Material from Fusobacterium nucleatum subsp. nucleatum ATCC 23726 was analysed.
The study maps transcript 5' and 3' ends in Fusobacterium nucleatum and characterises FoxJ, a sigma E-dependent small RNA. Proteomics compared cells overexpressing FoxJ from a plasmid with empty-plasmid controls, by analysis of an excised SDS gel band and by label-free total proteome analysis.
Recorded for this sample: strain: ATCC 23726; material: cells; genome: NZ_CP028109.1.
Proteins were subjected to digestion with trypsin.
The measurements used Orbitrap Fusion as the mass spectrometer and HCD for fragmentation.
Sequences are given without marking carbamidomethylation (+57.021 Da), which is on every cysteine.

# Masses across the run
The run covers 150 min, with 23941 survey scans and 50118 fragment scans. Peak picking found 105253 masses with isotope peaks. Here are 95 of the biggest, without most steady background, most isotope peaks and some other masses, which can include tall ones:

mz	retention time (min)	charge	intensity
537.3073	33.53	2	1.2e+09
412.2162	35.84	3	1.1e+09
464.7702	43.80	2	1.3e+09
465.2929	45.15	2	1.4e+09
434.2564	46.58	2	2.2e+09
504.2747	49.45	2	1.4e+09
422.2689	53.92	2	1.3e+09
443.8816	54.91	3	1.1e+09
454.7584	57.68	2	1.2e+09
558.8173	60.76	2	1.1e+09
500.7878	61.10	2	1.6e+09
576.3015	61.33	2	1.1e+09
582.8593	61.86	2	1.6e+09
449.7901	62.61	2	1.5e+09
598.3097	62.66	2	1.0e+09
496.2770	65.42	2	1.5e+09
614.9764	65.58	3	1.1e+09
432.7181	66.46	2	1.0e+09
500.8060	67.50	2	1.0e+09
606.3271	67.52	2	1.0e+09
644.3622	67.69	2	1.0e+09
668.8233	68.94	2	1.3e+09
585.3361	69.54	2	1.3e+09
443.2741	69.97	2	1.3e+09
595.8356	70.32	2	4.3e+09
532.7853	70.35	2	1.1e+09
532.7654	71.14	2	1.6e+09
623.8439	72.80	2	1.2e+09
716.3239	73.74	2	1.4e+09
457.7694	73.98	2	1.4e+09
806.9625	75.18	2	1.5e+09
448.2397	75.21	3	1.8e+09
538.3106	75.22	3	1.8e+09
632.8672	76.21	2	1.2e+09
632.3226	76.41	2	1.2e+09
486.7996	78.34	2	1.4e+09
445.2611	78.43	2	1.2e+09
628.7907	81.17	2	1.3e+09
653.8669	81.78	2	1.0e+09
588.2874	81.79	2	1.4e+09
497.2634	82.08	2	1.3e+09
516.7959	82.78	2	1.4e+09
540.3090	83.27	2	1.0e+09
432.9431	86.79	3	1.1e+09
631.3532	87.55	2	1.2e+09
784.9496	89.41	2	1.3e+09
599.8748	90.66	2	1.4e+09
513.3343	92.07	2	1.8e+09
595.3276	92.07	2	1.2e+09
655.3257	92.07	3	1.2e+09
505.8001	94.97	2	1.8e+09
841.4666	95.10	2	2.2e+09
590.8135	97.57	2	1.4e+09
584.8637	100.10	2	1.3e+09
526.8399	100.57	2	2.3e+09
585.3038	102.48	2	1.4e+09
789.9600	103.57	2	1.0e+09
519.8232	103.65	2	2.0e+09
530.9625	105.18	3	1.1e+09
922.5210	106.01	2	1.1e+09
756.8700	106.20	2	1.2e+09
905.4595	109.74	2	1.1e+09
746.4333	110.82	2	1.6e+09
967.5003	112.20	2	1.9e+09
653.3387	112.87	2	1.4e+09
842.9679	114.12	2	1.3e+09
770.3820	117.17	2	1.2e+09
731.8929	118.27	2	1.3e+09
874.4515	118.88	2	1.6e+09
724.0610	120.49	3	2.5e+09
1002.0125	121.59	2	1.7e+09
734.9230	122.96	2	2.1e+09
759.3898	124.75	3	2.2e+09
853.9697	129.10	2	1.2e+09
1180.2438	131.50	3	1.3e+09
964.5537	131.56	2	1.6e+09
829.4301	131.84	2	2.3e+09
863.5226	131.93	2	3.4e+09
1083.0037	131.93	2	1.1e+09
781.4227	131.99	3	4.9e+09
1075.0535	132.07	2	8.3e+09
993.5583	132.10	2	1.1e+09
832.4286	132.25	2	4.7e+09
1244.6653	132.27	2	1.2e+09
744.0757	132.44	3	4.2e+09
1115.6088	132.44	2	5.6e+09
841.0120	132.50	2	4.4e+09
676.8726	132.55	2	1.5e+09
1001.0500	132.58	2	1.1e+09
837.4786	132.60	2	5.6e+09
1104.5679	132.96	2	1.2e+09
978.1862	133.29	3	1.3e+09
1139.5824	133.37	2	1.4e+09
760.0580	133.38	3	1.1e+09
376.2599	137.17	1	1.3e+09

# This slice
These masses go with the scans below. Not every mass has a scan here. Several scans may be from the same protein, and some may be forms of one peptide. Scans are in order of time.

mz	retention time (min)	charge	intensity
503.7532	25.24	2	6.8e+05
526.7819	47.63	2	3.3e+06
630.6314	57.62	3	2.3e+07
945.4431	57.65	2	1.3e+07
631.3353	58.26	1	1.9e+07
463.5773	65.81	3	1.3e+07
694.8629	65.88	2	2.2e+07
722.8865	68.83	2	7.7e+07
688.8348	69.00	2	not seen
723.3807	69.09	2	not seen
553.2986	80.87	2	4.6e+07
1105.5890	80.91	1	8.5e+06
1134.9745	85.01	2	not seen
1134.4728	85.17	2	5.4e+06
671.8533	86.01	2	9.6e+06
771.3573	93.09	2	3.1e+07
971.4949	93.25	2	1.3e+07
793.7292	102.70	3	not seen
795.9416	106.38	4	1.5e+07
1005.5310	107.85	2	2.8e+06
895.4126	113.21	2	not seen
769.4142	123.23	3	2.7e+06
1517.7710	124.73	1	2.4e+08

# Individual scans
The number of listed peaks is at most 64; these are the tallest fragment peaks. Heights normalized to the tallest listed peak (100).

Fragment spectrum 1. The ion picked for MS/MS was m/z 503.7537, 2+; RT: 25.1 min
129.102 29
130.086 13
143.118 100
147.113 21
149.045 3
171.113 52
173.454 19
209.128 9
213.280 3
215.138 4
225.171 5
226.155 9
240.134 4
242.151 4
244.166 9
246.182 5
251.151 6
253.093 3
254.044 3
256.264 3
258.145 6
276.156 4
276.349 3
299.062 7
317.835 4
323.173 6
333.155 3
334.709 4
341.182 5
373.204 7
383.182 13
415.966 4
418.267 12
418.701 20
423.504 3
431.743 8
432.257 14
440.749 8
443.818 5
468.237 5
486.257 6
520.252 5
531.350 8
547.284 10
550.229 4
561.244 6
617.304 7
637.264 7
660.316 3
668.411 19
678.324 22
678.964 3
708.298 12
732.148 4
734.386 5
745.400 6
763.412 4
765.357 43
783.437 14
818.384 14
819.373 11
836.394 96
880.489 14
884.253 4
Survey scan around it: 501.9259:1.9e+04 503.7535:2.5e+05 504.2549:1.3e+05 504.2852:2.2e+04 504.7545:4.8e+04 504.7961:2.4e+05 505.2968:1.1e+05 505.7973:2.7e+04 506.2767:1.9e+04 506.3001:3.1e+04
Candidate sequences:
  AVASMDREK: 99%
Protein: Nickel transporter (HMPREF0397_1681, D5REP6)
Peaks accounted for: 147.113 [y1]; 276.156 [y2]; 432.257 [y3]; 547.284 [y4]; 678.324 [y5]; 765.357 [y6]; 383.182 [y6++]; 836.394 [y7]; 418.701 [y7++]; 468.237 [y8++]; 171.113 [b2]; 242.151 [b3]; 129.102 [y1-H2O]; 130.086 [y1-NH3]; 258.145 [y2-H2O]; 660.316 [y5-H2O]; 818.384 [y7-H2O]; 819.373 [y7-NH3]; 143.118 [a2]

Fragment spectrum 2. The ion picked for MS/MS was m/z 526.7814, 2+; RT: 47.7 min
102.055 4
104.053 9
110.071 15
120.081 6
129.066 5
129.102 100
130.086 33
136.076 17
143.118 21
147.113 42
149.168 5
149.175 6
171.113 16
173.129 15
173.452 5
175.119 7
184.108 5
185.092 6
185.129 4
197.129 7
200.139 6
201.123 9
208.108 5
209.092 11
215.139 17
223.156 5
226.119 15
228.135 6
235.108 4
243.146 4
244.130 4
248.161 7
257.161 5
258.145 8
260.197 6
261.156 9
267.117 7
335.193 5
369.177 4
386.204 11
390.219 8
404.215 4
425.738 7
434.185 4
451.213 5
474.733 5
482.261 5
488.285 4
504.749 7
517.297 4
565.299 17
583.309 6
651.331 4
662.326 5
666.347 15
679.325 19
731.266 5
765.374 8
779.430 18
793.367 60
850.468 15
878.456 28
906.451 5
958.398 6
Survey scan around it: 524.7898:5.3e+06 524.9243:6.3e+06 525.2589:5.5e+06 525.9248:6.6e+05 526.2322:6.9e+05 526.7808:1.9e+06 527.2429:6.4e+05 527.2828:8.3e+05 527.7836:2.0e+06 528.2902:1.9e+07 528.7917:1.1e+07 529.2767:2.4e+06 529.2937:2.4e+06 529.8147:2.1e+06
Candidate sequences:
  MYRVENIK: 98%
Protein: Acyltransferase (HMPREF0397_1939, D5RFF4)
Peaks accounted for: 147.113 [y1]; 260.197 [y2]; 451.213 [b3]; 679.325 [b5]; 793.367 [b6]; 906.451 [b7]; 129.102 [y1-H2O]; 130.086 [y1-NH3]; 434.185 [b3-NH3]; 267.117 [a2]; 651.331 [a5]; 765.374 [a6]; 878.456 [a7]; 102.055 [immonium E]; 104.053 [immonium M]; 136.076 [immonium Y]

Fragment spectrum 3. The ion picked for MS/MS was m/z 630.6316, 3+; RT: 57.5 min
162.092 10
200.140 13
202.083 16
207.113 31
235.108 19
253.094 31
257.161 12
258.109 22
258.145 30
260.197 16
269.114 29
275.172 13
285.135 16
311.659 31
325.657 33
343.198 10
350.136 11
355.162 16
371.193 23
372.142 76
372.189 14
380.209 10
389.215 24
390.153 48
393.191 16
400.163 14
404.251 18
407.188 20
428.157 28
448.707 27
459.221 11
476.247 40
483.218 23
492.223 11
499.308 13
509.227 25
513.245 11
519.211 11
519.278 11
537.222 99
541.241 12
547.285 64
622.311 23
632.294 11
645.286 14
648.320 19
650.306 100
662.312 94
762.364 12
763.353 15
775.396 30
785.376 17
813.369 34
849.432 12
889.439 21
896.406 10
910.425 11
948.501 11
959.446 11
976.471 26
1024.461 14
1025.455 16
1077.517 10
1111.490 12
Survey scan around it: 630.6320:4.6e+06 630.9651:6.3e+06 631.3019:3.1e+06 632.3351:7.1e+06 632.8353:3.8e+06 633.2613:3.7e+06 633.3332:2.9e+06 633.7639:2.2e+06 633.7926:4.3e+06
Candidate sequences:
  HDHFLYTSNLDASNQK: 99%
Protein: Nickel transporter (HMPREF0397_1681, D5REP6)
Peaks accounted for: 275.172 [y2]; 389.215 [y3]; 476.247 [y4]; 547.285 [y5]; 662.312 [y6]; 775.396 [y7]; 889.439 [y8]; 976.471 [y9]; 1077.517 [y10]; 253.094 [b2]; 390.153 [b3]; 537.222 [b4]; 269.114 [b4++]; 650.306 [b5]; 325.657 [b5++]; 813.369 [b6]; 407.188 [b6++]; 257.161 [y2-H2O]; 258.145 [y2-NH3]; 372.189 [y3-NH3]; 459.221 [y4-NH3]; 645.286 [y6-NH3]; 959.446 [y9-NH3]; 372.142 [b3-H2O]; 519.211 [b4-H2O]; 632.294 [b5-H2O]; 896.406 [b7-H2O]; 448.707 [b7-H2O++]; 492.223 [b8-H2O++]; 509.227 [a4]; 622.311 [a5]; 785.376 [a6]; 202.083 [internal-SN]; 285.135 [internal-HF]; 400.163 [internal-DHF]; 513.245 [internal-DHFL]

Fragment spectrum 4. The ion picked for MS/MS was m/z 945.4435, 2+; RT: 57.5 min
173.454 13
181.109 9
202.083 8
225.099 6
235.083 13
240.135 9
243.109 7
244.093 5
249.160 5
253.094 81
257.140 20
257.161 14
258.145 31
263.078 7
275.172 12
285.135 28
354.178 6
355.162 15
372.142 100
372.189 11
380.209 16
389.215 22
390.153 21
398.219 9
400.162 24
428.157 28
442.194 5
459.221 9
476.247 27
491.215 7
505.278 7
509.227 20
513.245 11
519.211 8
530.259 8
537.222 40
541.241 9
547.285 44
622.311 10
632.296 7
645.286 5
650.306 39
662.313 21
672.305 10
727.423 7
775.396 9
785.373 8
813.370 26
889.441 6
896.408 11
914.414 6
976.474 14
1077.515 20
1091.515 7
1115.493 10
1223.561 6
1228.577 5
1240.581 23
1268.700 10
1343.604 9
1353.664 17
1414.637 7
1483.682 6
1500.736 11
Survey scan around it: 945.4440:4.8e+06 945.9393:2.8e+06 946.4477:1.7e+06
The same neutral mass as scan 3, in a different charge state and at about the same time. Shared peaks include scan 3's y3, y4, y5, y6, y7, y8, y9 and y10.
Candidate sequences:
  HDHFLYTSNLDASNQK: 99%
Protein: Nickel transporter (HMPREF0397_1681, D5REP6)
Peaks accounted for: 275.172 [y2]; 389.215 [y3]; 476.247 [y4]; 547.285 [y5]; 662.313 [y6]; 775.396 [y7]; 889.441 [y8]; 976.474 [y9]; 1077.515 [y10]; 1240.581 [y11]; 1353.664 [y12]; 1500.736 [y13]; 253.094 [b2]; 390.153 [b3]; 537.222 [b4]; 650.306 [b5]; 813.370 [b6]; 914.414 [b7]; 1115.493 [b9]; 1228.577 [b10]; 1343.604 [b11]; 672.305 [b11++]; 1414.637 [b12]; 257.161 [y2-H2O]; 258.145 [y2-NH3]; 372.189 [y3-NH3]; 459.221 [y4-NH3]; 530.259 [y5-NH3]; 645.286 [y6-NH3]; 1223.561 [y11-NH3]; 235.083 [b2-H2O]; 372.142 [b3-H2O]; 519.211 [b4-H2O]; 632.296 [b5-H2O]; 896.408 [b7-H2O]; 225.099 [a2]; 509.227 [a4]; 622.311 [a5]; 785.373 [a6]; 202.083 [internal-SN]; 243.109 [internal-NQ]; 257.140 [internal-HF-CO]; 285.135 [internal-HF]; 398.219 [internal-HFL]; 400.162 [internal-DHF]; 513.245 [internal-DHFL]

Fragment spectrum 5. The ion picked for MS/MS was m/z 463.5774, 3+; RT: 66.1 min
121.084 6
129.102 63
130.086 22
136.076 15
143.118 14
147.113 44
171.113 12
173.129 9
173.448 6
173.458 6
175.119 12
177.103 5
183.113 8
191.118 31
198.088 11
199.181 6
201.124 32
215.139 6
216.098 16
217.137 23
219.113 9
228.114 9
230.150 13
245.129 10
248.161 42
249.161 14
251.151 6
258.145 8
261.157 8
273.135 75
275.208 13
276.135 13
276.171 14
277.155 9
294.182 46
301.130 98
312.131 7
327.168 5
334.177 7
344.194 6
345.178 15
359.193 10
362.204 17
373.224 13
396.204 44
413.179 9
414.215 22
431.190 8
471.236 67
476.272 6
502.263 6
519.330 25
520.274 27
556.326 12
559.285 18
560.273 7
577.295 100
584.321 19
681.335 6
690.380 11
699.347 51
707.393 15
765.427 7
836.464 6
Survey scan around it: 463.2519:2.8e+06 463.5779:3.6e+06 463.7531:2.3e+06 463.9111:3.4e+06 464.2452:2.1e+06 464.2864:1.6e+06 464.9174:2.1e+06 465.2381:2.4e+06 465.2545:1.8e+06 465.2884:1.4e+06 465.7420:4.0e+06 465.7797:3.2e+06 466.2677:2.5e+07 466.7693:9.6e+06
Candidate sequences:
  HYIGIDLGGTNTK: 99%
Protein: Glucokinase (HMPREF0397_1096, D5RD11)
Peaks accounted for: 147.113 [y1]; 248.161 [y2]; 362.204 [y3]; 520.274 [y5]; 577.295 [y6]; 690.380 [y7]; 301.130 [b2]; 414.215 [b3]; 471.236 [b4]; 584.321 [b5]; 699.347 [b6]; 129.102 [y1-H2O]; 130.086 [y1-NH3]; 230.150 [y2-H2O]; 344.194 [y3-H2O]; 345.178 [y3-NH3]; 502.263 [y5-H2O]; 559.285 [y6-H2O]; 560.273 [y6-NH3]; 396.204 [b3-H2O]; 681.335 [b6-H2O]; 273.135 [a2]; 556.326 [a5]; 143.118 [internal-IG-CO]; 171.113 [internal-IG]; 198.088 [internal-TN-H2O]; 216.098 [internal-TN]; 249.161 [internal-YI-CO]; 277.155 [internal-YI]; 334.177 [internal-YIG]; 136.076 [immonium Y]

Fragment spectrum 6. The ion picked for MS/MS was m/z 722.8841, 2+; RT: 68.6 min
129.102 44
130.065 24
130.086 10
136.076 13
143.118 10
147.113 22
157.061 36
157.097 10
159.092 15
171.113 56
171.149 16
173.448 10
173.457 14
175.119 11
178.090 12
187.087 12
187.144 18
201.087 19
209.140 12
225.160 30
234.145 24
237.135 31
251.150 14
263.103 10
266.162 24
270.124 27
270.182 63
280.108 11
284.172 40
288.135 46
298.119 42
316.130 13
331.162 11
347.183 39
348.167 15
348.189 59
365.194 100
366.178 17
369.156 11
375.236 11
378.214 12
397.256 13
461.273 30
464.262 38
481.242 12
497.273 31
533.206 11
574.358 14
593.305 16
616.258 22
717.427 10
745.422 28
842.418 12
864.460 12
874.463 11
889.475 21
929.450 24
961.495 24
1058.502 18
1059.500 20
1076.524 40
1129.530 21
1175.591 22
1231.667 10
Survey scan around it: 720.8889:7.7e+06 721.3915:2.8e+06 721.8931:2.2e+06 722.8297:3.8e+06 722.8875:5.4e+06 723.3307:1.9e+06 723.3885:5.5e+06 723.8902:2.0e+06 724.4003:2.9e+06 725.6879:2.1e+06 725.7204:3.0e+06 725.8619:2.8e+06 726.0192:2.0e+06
Candidate sequences:
  IGVVDSEGNLINSK: 99%
Protein: Glucokinase (HMPREF0397_1096, D5RD11)
Peaks accounted for: 147.113 [y1]; 234.145 [y2]; 348.189 [y3]; 461.273 [y4]; 574.358 [y5]; 745.422 [y7]; 874.463 [y8]; 961.495 [y9]; 1076.524 [y10]; 1175.591 [y11]; 171.113 [b2]; 270.182 [b3]; 129.102 [y1-H2O]; 130.086 [y1-NH3]; 331.162 [y3-NH3]; 1059.500 [y10-NH3]; 143.118 [a2]
Likely co-fragmented peptide: EWAESSGWDIHK, 2+, precursor 722.83. Ions: 284.172 [y2]; 316.130 [b2]; 397.256 [y3]; 842.418 [y7]; 929.450 [y8]; 1129.530 [y10]

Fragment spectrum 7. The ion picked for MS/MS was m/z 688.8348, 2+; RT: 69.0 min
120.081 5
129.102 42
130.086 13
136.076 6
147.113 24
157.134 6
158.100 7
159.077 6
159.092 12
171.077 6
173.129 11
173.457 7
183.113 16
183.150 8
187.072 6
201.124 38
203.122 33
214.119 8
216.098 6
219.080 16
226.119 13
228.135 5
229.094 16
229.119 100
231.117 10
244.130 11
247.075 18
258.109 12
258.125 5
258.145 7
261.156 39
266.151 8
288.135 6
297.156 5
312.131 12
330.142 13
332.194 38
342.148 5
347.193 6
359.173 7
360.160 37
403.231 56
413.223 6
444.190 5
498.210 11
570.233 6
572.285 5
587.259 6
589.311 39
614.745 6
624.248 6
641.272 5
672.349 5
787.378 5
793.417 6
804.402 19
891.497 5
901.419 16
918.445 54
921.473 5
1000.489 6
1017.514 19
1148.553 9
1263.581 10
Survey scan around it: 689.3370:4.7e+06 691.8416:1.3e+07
Candidate sequences:
  IDMVNNTWAANK: 99%
Protein: Nickel transporter (HMPREF0397_1681, D5REP6)
Peaks accounted for: 147.113 [y1]; 261.156 [y2]; 332.194 [y3]; 403.231 [y4]; 589.311 [y5]; 804.402 [y7]; 918.445 [y8]; 1017.514 [y9]; 1148.553 [y10]; 1263.581 [y11]; 229.119 [b2]; 360.160 [b3]; 129.102 [y1-H2O]; 130.086 [y1-NH3]; 244.130 [y2-NH3]; 572.285 [y5-NH3]; 672.349 [y6-H2O]; 787.378 [y7-NH3]; 901.419 [y8-NH3]; 1000.489 [y9-NH3]; 342.148 [b3-H2O]; 201.124 [a2]; 203.122 [internal-MV-CO]; 214.119 [internal-VN]; 216.098 [internal-NT]; 219.080 [internal-DM-CO]; 229.094 [internal-NN]; 231.117 [internal-MV]; 247.075 [internal-DM]; 258.125 [internal-WA]; 288.135 [internal-TW]; 312.131 [internal-NNT-H2O]; 330.142 [internal-NNT]; 359.173 [internal-TWA]; 159.092 [immonium W]

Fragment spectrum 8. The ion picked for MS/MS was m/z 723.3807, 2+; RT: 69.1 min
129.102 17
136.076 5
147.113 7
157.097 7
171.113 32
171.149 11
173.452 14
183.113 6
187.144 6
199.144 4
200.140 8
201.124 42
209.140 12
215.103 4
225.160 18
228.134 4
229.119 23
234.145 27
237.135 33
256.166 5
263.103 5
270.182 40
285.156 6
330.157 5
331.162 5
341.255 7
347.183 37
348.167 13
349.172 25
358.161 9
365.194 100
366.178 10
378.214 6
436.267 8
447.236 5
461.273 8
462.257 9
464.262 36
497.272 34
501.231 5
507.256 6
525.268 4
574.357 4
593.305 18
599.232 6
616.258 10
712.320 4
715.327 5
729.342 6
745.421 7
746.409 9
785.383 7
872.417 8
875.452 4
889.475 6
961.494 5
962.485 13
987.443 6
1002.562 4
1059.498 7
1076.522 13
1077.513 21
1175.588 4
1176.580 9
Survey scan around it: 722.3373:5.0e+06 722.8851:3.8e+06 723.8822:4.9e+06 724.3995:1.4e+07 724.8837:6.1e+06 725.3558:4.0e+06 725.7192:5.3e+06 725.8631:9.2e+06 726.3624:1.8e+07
Compared with scan 6, this peptide measures about 0.99 Da heavier. Shared peaks include scan 6's b2, b3, y1 and y2. Shifted by that mass: scan 6's y3 to 349.172, y4 to 462.257, y7 to 746.409, y8 to 875.452, y9 to 962.485.
Candidate sequences:
  IGVVDSEGNLIN(+0.98)SK: 60%
  IGVVDSEGN(+0.98)LINSK: 40%
Protein: Glucokinase (HMPREF0397_1096, D5RD11)
Peaks accounted for (first sequence): 147.113 [y1]; 234.145 [y2]; 349.172 [y3]; 462.257 [y4]; 746.409 [y7]; 875.452 [y8]; 962.485 [y9]; 1077.513 [y10]; 1176.580 [y11]; 171.113 [b2]; 270.182 [b3]; 129.102 [y1-H2O]; 331.162 [y3-H2O]; 365.194 [y7-NH3++]; 1059.498 [y10-H2O]; 256.166 [internal-GVV]; 285.156 [internal-GNL]

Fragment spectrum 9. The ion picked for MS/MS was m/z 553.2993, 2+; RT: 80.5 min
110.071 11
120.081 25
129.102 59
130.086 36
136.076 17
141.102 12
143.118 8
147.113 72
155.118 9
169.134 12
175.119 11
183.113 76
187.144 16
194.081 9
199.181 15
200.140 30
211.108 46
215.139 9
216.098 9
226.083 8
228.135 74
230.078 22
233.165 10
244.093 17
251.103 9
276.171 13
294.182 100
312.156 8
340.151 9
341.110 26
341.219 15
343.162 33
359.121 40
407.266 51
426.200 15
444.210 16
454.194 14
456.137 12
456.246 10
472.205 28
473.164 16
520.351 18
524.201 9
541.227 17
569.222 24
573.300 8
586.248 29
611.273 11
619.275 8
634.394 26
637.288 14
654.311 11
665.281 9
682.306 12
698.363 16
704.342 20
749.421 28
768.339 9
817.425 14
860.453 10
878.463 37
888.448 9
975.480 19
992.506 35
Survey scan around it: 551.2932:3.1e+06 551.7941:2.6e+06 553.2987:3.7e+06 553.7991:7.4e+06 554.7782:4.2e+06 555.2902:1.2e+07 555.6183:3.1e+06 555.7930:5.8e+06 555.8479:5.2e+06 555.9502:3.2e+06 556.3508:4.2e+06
Candidate sequences:
  LNEDNLLFK: 99%
Protein: Glucokinase (HMPREF0397_1096, D5RD11)
Peaks accounted for: 147.113 [y1]; 294.182 [y2]; 407.266 [y3]; 520.351 [y4]; 634.394 [y5]; 749.421 [y6]; 878.463 [y7]; 992.506 [y8]; 228.135 [b2]; 472.205 [b4]; 586.248 [b5]; 129.102 [y1-H2O]; 130.086 [y1-NH3]; 276.171 [y2-H2O]; 860.453 [y7-H2O]; 975.480 [y8-NH3]; 211.108 [b2-NH3]; 340.151 [b3-NH3]; 454.194 [b4-H2O]; 569.222 [b5-NH3]; 682.306 [b6-NH3]; 200.140 [a2]; 444.210 [a4]; 216.098 [internal-NE-CO]; 226.083 [internal-NE-H2O]; 230.078 [internal-DN]; 244.093 [internal-NE]; 341.110 [internal-NED-H2O]; 341.219 [internal-NLL]; 343.162 [internal-DNL]; 359.121 [internal-NED]; 456.246 [internal-DNLL]; 473.164 [internal-NEDN]; 120.081 [immonium F]

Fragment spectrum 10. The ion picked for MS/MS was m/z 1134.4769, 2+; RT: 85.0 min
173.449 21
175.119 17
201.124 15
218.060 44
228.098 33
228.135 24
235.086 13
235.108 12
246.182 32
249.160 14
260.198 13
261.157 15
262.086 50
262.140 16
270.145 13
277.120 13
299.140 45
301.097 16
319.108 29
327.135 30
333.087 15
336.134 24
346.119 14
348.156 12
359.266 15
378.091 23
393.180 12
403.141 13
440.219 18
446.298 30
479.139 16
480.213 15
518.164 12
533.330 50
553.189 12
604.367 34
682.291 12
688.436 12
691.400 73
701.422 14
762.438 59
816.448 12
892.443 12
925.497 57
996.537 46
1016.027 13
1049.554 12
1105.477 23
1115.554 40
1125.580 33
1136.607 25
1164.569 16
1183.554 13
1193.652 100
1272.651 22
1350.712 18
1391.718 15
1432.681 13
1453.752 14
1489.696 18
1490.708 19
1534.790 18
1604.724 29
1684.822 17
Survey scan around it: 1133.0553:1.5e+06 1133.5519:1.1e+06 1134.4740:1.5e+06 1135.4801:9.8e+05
Candidate sequences:
  TCGCGQN(+0.98)GCFEAYASASSLVK: 98%
Protein: Glucokinase (HMPREF0397_1096, D5RD11)
Peaks accounted for: 246.182 [y2]; 359.266 [y3]; 446.298 [y4]; 533.330 [y5]; 604.367 [y6]; 691.400 [y7]; 762.438 [y8]; 925.497 [y9]; 996.537 [y10]; 1125.580 [y11]; 1272.651 [y12]; 1432.681 [y13]; 1489.696 [y14]; 1604.724 [y15]; 262.086 [b2]; 319.108 [b3]; 479.139 [b4]; 301.097 [b3-H2O]; 201.124 [internal-SL]; 218.060 [internal-CG]; 235.108 [internal-AY]; 277.120 [internal-FE]; 333.087 [internal-N(+0.98)GC]; 346.119 [internal-CGQ]; 348.156 [internal-FEA]; 378.091 [internal-CGC]; 393.180 [internal-AYAS]; 403.141 [internal-GCGQ]; 1490.708 [y14 M+1]

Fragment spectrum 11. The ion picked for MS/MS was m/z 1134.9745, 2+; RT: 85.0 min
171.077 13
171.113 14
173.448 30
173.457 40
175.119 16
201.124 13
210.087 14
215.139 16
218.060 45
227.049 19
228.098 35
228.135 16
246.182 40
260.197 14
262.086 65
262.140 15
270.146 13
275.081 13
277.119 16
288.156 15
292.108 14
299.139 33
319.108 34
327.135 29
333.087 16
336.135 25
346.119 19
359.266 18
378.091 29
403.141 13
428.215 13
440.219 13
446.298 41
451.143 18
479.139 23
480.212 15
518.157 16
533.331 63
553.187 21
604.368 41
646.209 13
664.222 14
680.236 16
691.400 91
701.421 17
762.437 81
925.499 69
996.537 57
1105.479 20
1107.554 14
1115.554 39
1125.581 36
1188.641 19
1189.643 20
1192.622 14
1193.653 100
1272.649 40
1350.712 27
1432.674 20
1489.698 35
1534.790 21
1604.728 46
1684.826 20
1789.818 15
Candidate sequences:
  TCGCGQN(+0.98)GCFEAYASASSLVK with an M+1 precursor: 90%
Protein: Glucokinase (HMPREF0397_1096, D5RD11)
Peaks accounted for: 246.182 [y2]; 359.266 [y3]; 446.298 [y4]; 533.331 [y5]; 604.368 [y6]; 691.400 [y7]; 762.437 [y8]; 925.499 [y9]; 996.537 [y10]; 1125.581 [y11]; 1272.649 [y12]; 1432.674 [y13]; 1489.698 [y14]; 1604.728 [y15]; 1789.818 [y17]; 262.086 [b2]; 319.108 [b3]; 479.139 [b4]; 664.222 [b6]; 646.209 [b6-H2O]; 451.143 [a4]; 201.124 [internal-SL]; 218.060 [internal-CG]; 270.146 [internal-SSL-H2O]; 275.081 [internal-GCG]; 277.119 [internal-FE]; 288.156 [internal-SSL]; 333.087 [internal-N(+0.98)GC]; 346.119 [internal-CGQ]; 378.091 [internal-CGC]; 403.141 [internal-GCGQ]

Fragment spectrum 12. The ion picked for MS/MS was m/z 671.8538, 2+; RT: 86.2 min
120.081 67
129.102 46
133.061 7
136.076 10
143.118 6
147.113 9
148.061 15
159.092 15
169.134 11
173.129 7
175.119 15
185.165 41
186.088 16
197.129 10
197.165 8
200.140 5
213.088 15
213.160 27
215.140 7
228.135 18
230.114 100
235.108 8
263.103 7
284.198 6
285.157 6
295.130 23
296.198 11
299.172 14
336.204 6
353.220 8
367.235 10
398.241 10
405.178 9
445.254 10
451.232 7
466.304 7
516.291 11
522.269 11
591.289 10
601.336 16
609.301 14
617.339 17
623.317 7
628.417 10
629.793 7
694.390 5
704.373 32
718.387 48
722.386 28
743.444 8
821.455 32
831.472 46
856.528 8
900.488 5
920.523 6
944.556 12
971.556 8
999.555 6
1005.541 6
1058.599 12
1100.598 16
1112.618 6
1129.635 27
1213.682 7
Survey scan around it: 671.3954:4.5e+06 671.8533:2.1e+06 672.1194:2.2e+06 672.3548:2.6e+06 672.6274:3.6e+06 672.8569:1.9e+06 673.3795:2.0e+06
Candidate sequences:
  VVHDASLVVQFE: 99%
Protein: Nickel transporter (HMPREF0397_1681, D5REP6)
Peaks accounted for: 148.061 [y1]; 295.130 [y2]; 336.204 [b3]; 451.232 [b4]; 522.269 [b5]; 609.301 [b6]; 722.386 [b7]; 821.455 [b8]; 920.523 [b9]; 405.178 [y3-H2O]; 591.289 [b6-H2O]; 704.373 [b7-H2O]; 694.390 [a7]; 120.081 [immonium F]

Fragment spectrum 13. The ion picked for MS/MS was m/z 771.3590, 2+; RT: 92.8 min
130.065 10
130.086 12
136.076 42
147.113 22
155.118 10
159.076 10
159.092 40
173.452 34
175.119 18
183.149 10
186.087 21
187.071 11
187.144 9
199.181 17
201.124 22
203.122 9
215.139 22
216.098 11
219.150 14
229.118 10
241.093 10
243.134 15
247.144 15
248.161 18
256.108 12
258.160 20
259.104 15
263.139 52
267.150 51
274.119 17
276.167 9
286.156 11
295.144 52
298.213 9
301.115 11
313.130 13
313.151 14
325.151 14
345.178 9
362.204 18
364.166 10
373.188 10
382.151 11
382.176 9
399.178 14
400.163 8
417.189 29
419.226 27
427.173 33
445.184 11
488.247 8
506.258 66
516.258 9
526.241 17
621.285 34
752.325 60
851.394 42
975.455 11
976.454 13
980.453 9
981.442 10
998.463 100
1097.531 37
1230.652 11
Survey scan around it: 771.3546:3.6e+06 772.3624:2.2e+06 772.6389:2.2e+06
Candidate sequences:
  GGGSWVFVMDSGNTK: 99%
Protein: Nickel transporter (HMPREF0397_1681, D5REP6)
Peaks accounted for: 147.113 [y1]; 248.161 [y2]; 362.204 [y3]; 419.226 [y4]; 506.258 [y5]; 621.285 [y6]; 752.325 [y7]; 851.394 [y8]; 998.463 [y9]; 1097.531 [y10]; 259.104 [b4]; 445.184 [b5]; 130.086 [y1-NH3]; 345.178 [y3-NH3]; 488.247 [y5-H2O]; 980.453 [y9-H2O]; 981.442 [y9-NH3]; 241.093 [b4-H2O]; 427.173 [b5-H2O]; 526.241 [b6-H2O]; 417.189 [a5]; 216.098 [internal-NT]; 219.150 [internal-VF-CO]; 247.144 [internal-VF]; 256.108 [internal-SW-H2O]; 258.160 [internal-WV-CO]; 274.119 [internal-SW]; 286.156 [internal-WV]; 373.188 [internal-SWV]; 159.092 [immonium W]

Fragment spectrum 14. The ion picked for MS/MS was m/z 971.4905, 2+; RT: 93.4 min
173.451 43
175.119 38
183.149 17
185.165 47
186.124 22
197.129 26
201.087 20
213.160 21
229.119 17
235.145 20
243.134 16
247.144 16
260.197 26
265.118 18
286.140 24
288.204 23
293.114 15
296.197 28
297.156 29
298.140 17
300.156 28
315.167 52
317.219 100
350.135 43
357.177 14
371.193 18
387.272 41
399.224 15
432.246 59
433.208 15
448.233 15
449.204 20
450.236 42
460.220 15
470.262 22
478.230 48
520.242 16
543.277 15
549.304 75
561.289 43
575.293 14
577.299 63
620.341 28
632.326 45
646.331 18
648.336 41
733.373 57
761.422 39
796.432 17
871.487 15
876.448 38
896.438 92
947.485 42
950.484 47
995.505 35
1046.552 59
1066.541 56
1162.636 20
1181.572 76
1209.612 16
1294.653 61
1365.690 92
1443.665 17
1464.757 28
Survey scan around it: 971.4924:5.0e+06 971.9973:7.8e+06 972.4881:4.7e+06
Candidate sequences:
  KGEYVALDAVYTAEDGLK: 99%
Protein: Nickel transporter (HMPREF0397_1681, D5REP6)
Peaks accounted for: 260.197 [y2]; 317.219 [y3]; 432.246 [y4]; 561.289 [y5]; 632.326 [y6]; 733.373 [y7]; 896.438 [y8]; 995.505 [y9]; 1066.541 [y10]; 1181.572 [y11]; 1294.653 [y12]; 1365.690 [y13]; 1464.757 [y14]; 186.124 [b2]; 315.167 [b3]; 478.230 [b4]; 577.299 [b5]; 648.336 [b6]; 761.422 [b7]; 876.448 [b8]; 947.485 [b9]; 1046.552 [b10]; 1209.612 [b11]; 543.277 [y5-H2O]; 297.156 [b3-H2O]; 298.140 [b3-NH3]; 460.220 [b4-H2O]; 450.236 [a4]; 549.304 [a5]; 620.341 [a6]; 201.087 [internal-AE]; 229.119 [internal-LD]; 265.118 [internal-YT]; 286.140 [internal-DAV]; 293.114 [internal-EY]; 300.156 [internal-ALD]; 350.135 [internal-GEY]; 371.193 [internal-ALDA]; 399.224 [internal-VALD]; 449.204 [internal-GEYV]

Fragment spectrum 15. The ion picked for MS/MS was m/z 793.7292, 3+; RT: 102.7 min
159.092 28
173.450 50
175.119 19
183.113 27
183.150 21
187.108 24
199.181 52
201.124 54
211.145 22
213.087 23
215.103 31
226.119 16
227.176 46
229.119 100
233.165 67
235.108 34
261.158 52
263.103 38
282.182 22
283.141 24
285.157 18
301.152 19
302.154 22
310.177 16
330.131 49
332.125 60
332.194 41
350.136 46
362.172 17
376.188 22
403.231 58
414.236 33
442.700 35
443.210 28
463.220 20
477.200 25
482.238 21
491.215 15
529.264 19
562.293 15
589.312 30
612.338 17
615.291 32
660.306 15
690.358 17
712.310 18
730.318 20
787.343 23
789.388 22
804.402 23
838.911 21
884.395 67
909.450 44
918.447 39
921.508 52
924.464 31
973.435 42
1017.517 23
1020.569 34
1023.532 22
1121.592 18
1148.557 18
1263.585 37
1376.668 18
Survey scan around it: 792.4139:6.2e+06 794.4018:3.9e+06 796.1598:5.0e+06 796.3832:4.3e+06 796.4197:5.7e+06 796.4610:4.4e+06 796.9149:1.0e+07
Against scan 7, the neutral mass is about 1002.51 Da heavier. The peaks in common include that scan's y3, y4, y5, y7, y8, y9, y10 and y11.
Candidate sequences:
  IDVDFIN(+0.98)GKIDMVNNTWAANK: 90%
Protein: Nickel transporter (HMPREF0397_1681, D5REP6)
Peaks accounted for: 261.158 [y2]; 332.194 [y3]; 403.231 [y4]; 589.312 [y5]; 690.358 [y6]; 804.402 [y7]; 918.447 [y8]; 1017.517 [y9]; 1148.557 [y10]; 1263.585 [y11]; 1376.668 [y12]; 838.911 [y15++]; 229.119 [b2]; 310.177 [b3-H2O]; 201.124 [a2]; 301.152 [internal-N(+0.98)GK]; 330.131 [internal-DVD]; 362.172 [internal-VDF]; 376.188 [internal-DFI]; 414.236 [internal-IN(+0.98)GK]; 477.200 [internal-DVDF]; 491.215 [internal-DFIN(+0.98)]; 159.092 [immonium W]

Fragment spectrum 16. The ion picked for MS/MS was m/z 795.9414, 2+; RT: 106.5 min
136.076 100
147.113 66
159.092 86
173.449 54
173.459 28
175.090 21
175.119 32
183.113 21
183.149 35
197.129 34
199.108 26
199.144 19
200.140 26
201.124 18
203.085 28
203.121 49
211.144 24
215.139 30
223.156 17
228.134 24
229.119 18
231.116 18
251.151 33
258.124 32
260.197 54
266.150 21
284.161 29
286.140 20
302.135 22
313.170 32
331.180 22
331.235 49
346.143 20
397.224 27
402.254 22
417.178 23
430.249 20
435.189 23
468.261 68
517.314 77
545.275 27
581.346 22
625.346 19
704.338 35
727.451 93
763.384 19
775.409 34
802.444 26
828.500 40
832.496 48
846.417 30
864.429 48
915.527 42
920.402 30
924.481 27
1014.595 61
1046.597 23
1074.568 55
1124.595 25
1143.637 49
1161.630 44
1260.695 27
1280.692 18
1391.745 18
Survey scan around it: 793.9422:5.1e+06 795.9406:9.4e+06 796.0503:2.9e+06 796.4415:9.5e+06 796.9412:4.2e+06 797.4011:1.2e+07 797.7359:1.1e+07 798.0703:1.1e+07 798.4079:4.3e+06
Candidate sequences: no confident match

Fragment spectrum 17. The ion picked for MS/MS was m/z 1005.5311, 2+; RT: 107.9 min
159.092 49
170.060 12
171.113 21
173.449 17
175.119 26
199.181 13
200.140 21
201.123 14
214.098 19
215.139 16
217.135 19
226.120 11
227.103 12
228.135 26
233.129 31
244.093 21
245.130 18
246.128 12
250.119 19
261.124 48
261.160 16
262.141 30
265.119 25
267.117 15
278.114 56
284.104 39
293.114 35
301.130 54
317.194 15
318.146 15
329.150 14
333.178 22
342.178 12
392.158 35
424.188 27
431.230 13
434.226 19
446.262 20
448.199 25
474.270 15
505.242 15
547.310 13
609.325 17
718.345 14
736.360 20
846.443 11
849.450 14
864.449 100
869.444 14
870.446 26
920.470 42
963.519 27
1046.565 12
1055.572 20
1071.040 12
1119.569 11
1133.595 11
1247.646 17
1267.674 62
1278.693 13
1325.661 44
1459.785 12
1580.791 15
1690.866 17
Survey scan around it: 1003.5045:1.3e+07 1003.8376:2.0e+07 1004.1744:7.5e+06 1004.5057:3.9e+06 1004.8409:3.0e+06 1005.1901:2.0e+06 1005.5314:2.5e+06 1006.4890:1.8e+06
Candidate sequences:
  NYNINITTIVPGYIATDK: 98%
Protein: Oxidoreductase, short chain dehydrogenase/reductase family protein (HMPREF0397_0370, D5RAY5)
Peaks accounted for: 262.141 [y2]; 434.226 [y4]; 547.310 [y5]; 864.449 [y8]; 963.519 [y9]; 1278.693 [y12]; 278.114 [b2]; 392.158 [b3]; 505.242 [b4]; 846.443 [y8-H2O]; 250.119 [a2]; 318.146 [internal-PGY]; 342.178 [internal-NIN]; 431.230 [internal-PGYI]

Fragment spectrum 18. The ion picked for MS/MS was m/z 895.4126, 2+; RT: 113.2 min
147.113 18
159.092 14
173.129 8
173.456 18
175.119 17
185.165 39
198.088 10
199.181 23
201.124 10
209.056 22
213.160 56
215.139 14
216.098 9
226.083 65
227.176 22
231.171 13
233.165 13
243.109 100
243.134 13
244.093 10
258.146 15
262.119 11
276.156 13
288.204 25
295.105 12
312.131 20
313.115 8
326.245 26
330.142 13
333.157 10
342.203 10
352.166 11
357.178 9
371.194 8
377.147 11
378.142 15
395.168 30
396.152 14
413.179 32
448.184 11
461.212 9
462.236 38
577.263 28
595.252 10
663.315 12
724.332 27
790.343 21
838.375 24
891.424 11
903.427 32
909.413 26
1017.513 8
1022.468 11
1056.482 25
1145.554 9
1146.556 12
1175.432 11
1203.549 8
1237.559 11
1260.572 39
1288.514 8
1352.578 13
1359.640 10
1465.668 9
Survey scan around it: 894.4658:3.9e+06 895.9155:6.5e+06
Candidate sequences:
  NQSTVGFFANFDWEK: 99%
Protein: Glucokinase (HMPREF0397_1096, D5RD11)
Peaks accounted for: 147.113 [y1]; 276.156 [y2]; 462.236 [y3]; 577.263 [y4]; 724.332 [y5]; 838.375 [y6]; 909.413 [y7]; 1056.482 [y8]; 1203.549 [y9]; 1260.572 [y10]; 1359.640 [y11]; 243.109 [b2]; 330.142 [b3]; 258.146 [y2-H2O]; 226.083 [b2-NH3]; 312.131 [b3-H2O]; 313.115 [b3-NH3]; 413.179 [b4-H2O]; 173.129 [internal-TV-CO]; 198.088 [internal-QS-H2O]; 201.124 [internal-TV]; 216.098 [internal-QS]; 262.119 [internal-NF]; 333.157 [internal-FAN]; 352.166 [internal-GFF]; 377.147 [internal-NFD]; 448.184 [internal-ANFD]; 159.092 [immonium W]
Likely co-fragmented peptide: VILLDSQMLDMEDLR, 2+, precursor 895.96. Ions: 175.119 [y1]; 213.160 [b2]; 288.204 [y2]; 326.245 [b3]; 663.315 [y5]; 891.424 [y7]; 1022.468 [y8]; 1237.559 [y10]; 1352.578 [y11]; 1465.668 [y12]

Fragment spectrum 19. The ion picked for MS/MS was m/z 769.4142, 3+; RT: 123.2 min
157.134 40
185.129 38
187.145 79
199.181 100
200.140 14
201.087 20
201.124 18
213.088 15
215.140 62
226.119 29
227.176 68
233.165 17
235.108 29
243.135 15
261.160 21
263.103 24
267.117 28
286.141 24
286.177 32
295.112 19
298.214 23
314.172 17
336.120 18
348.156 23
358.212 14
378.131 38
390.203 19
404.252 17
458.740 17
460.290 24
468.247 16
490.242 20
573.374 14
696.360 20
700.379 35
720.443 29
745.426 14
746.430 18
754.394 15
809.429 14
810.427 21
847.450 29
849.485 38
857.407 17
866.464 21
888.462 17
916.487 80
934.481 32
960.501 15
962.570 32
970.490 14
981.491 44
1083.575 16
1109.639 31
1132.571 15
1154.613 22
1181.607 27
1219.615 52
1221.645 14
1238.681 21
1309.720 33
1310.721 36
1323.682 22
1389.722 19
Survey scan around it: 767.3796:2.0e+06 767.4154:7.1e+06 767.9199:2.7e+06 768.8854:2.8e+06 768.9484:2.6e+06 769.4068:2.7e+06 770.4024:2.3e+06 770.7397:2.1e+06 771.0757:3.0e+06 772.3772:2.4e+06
Candidate sequences: none found
A peptide near this m/z would explain some peaks: LLAEFLEFINAKK, 2+, precursor 768.45. Ions: 227.176 [b2]; 298.214 [b3]; 460.290 [y4]; 573.374 [y5]; 720.443 [y6]; 849.485 [y7]; 962.570 [y8]; 1109.639 [y9]; 1238.681 [y10]; 1309.720 [y11]

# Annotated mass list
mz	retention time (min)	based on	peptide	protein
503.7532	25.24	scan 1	AVASMDREK	Nickel transporter (D5REP6)
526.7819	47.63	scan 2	MYRVENIK	Acyltransferase (D5RFF4)
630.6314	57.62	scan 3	HDHFLYTSNLDASNQK	Nickel transporter (D5REP6)
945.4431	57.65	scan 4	HDHFLYTSNLDASNQK	Nickel transporter (D5REP6)
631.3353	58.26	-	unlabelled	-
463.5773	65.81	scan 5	HYIGIDLGGTNTK	Glucokinase (D5RD11)
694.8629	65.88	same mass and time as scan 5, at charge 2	HYIGIDLGGTNTK	Glucokinase (D5RD11)
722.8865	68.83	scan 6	IGVVDSEGNLINSK	Glucokinase (D5RD11)
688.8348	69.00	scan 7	IDMVNNTWAANK	Nickel transporter (D5REP6)
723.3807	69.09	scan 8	IGVVDSEGNLIN(+0.98)SK (site uncertain)	Glucokinase (D5RD11)
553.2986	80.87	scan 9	LNEDNLLFK	Glucokinase (D5RD11)
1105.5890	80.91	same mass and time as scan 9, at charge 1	LNEDNLLFK	Glucokinase (D5RD11)
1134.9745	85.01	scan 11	TCGCGQN(+0.98)GCFEAYASASSLVK with an M+1 precursor	Glucokinase (D5RD11)
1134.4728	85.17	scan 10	TCGCGQN(+0.98)GCFEAYASASSLVK	Glucokinase (D5RD11)
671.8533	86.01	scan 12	VVHDASLVVQFE	Nickel transporter (D5REP6)
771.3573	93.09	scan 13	GGGSWVFVMDSGNTK	Nickel transporter (D5REP6)
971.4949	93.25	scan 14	KGEYVALDAVYTAEDGLK	Nickel transporter (D5REP6)
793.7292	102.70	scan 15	IDVDFIN(+0.98)GKIDMVNNTWAANK	Nickel transporter (D5REP6)
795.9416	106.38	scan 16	unlabelled	-
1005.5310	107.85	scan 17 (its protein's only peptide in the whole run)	NYNINITTIVPGYIATDK	Oxidoreductase, short chain dehydrogenase/reductase family protein (D5RAY5) (rests on one peptide)
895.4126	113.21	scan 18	NQSTVGFFANFDWEK	Glucokinase (D5RD11)
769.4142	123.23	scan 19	unlabelled	-
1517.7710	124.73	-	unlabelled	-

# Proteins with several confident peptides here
- Scans 1, 3, 4, 7, 12, 13, 14 and 15: 7 peptides of Nickel transporter (HMPREF0397_1681, D5REP6). These scans cover residues 20-35, 94-126, 192-212, 243-251 and 253-264 of its 264 residues.
- Scans 5, 6, 8, 9, 10, 11 and 18: 5 peptides of Glucokinase (HMPREF0397_1096, D5RD11). These scans cover residues 3-29, 77-91, 173-193 and 201-209 of its 315 residues.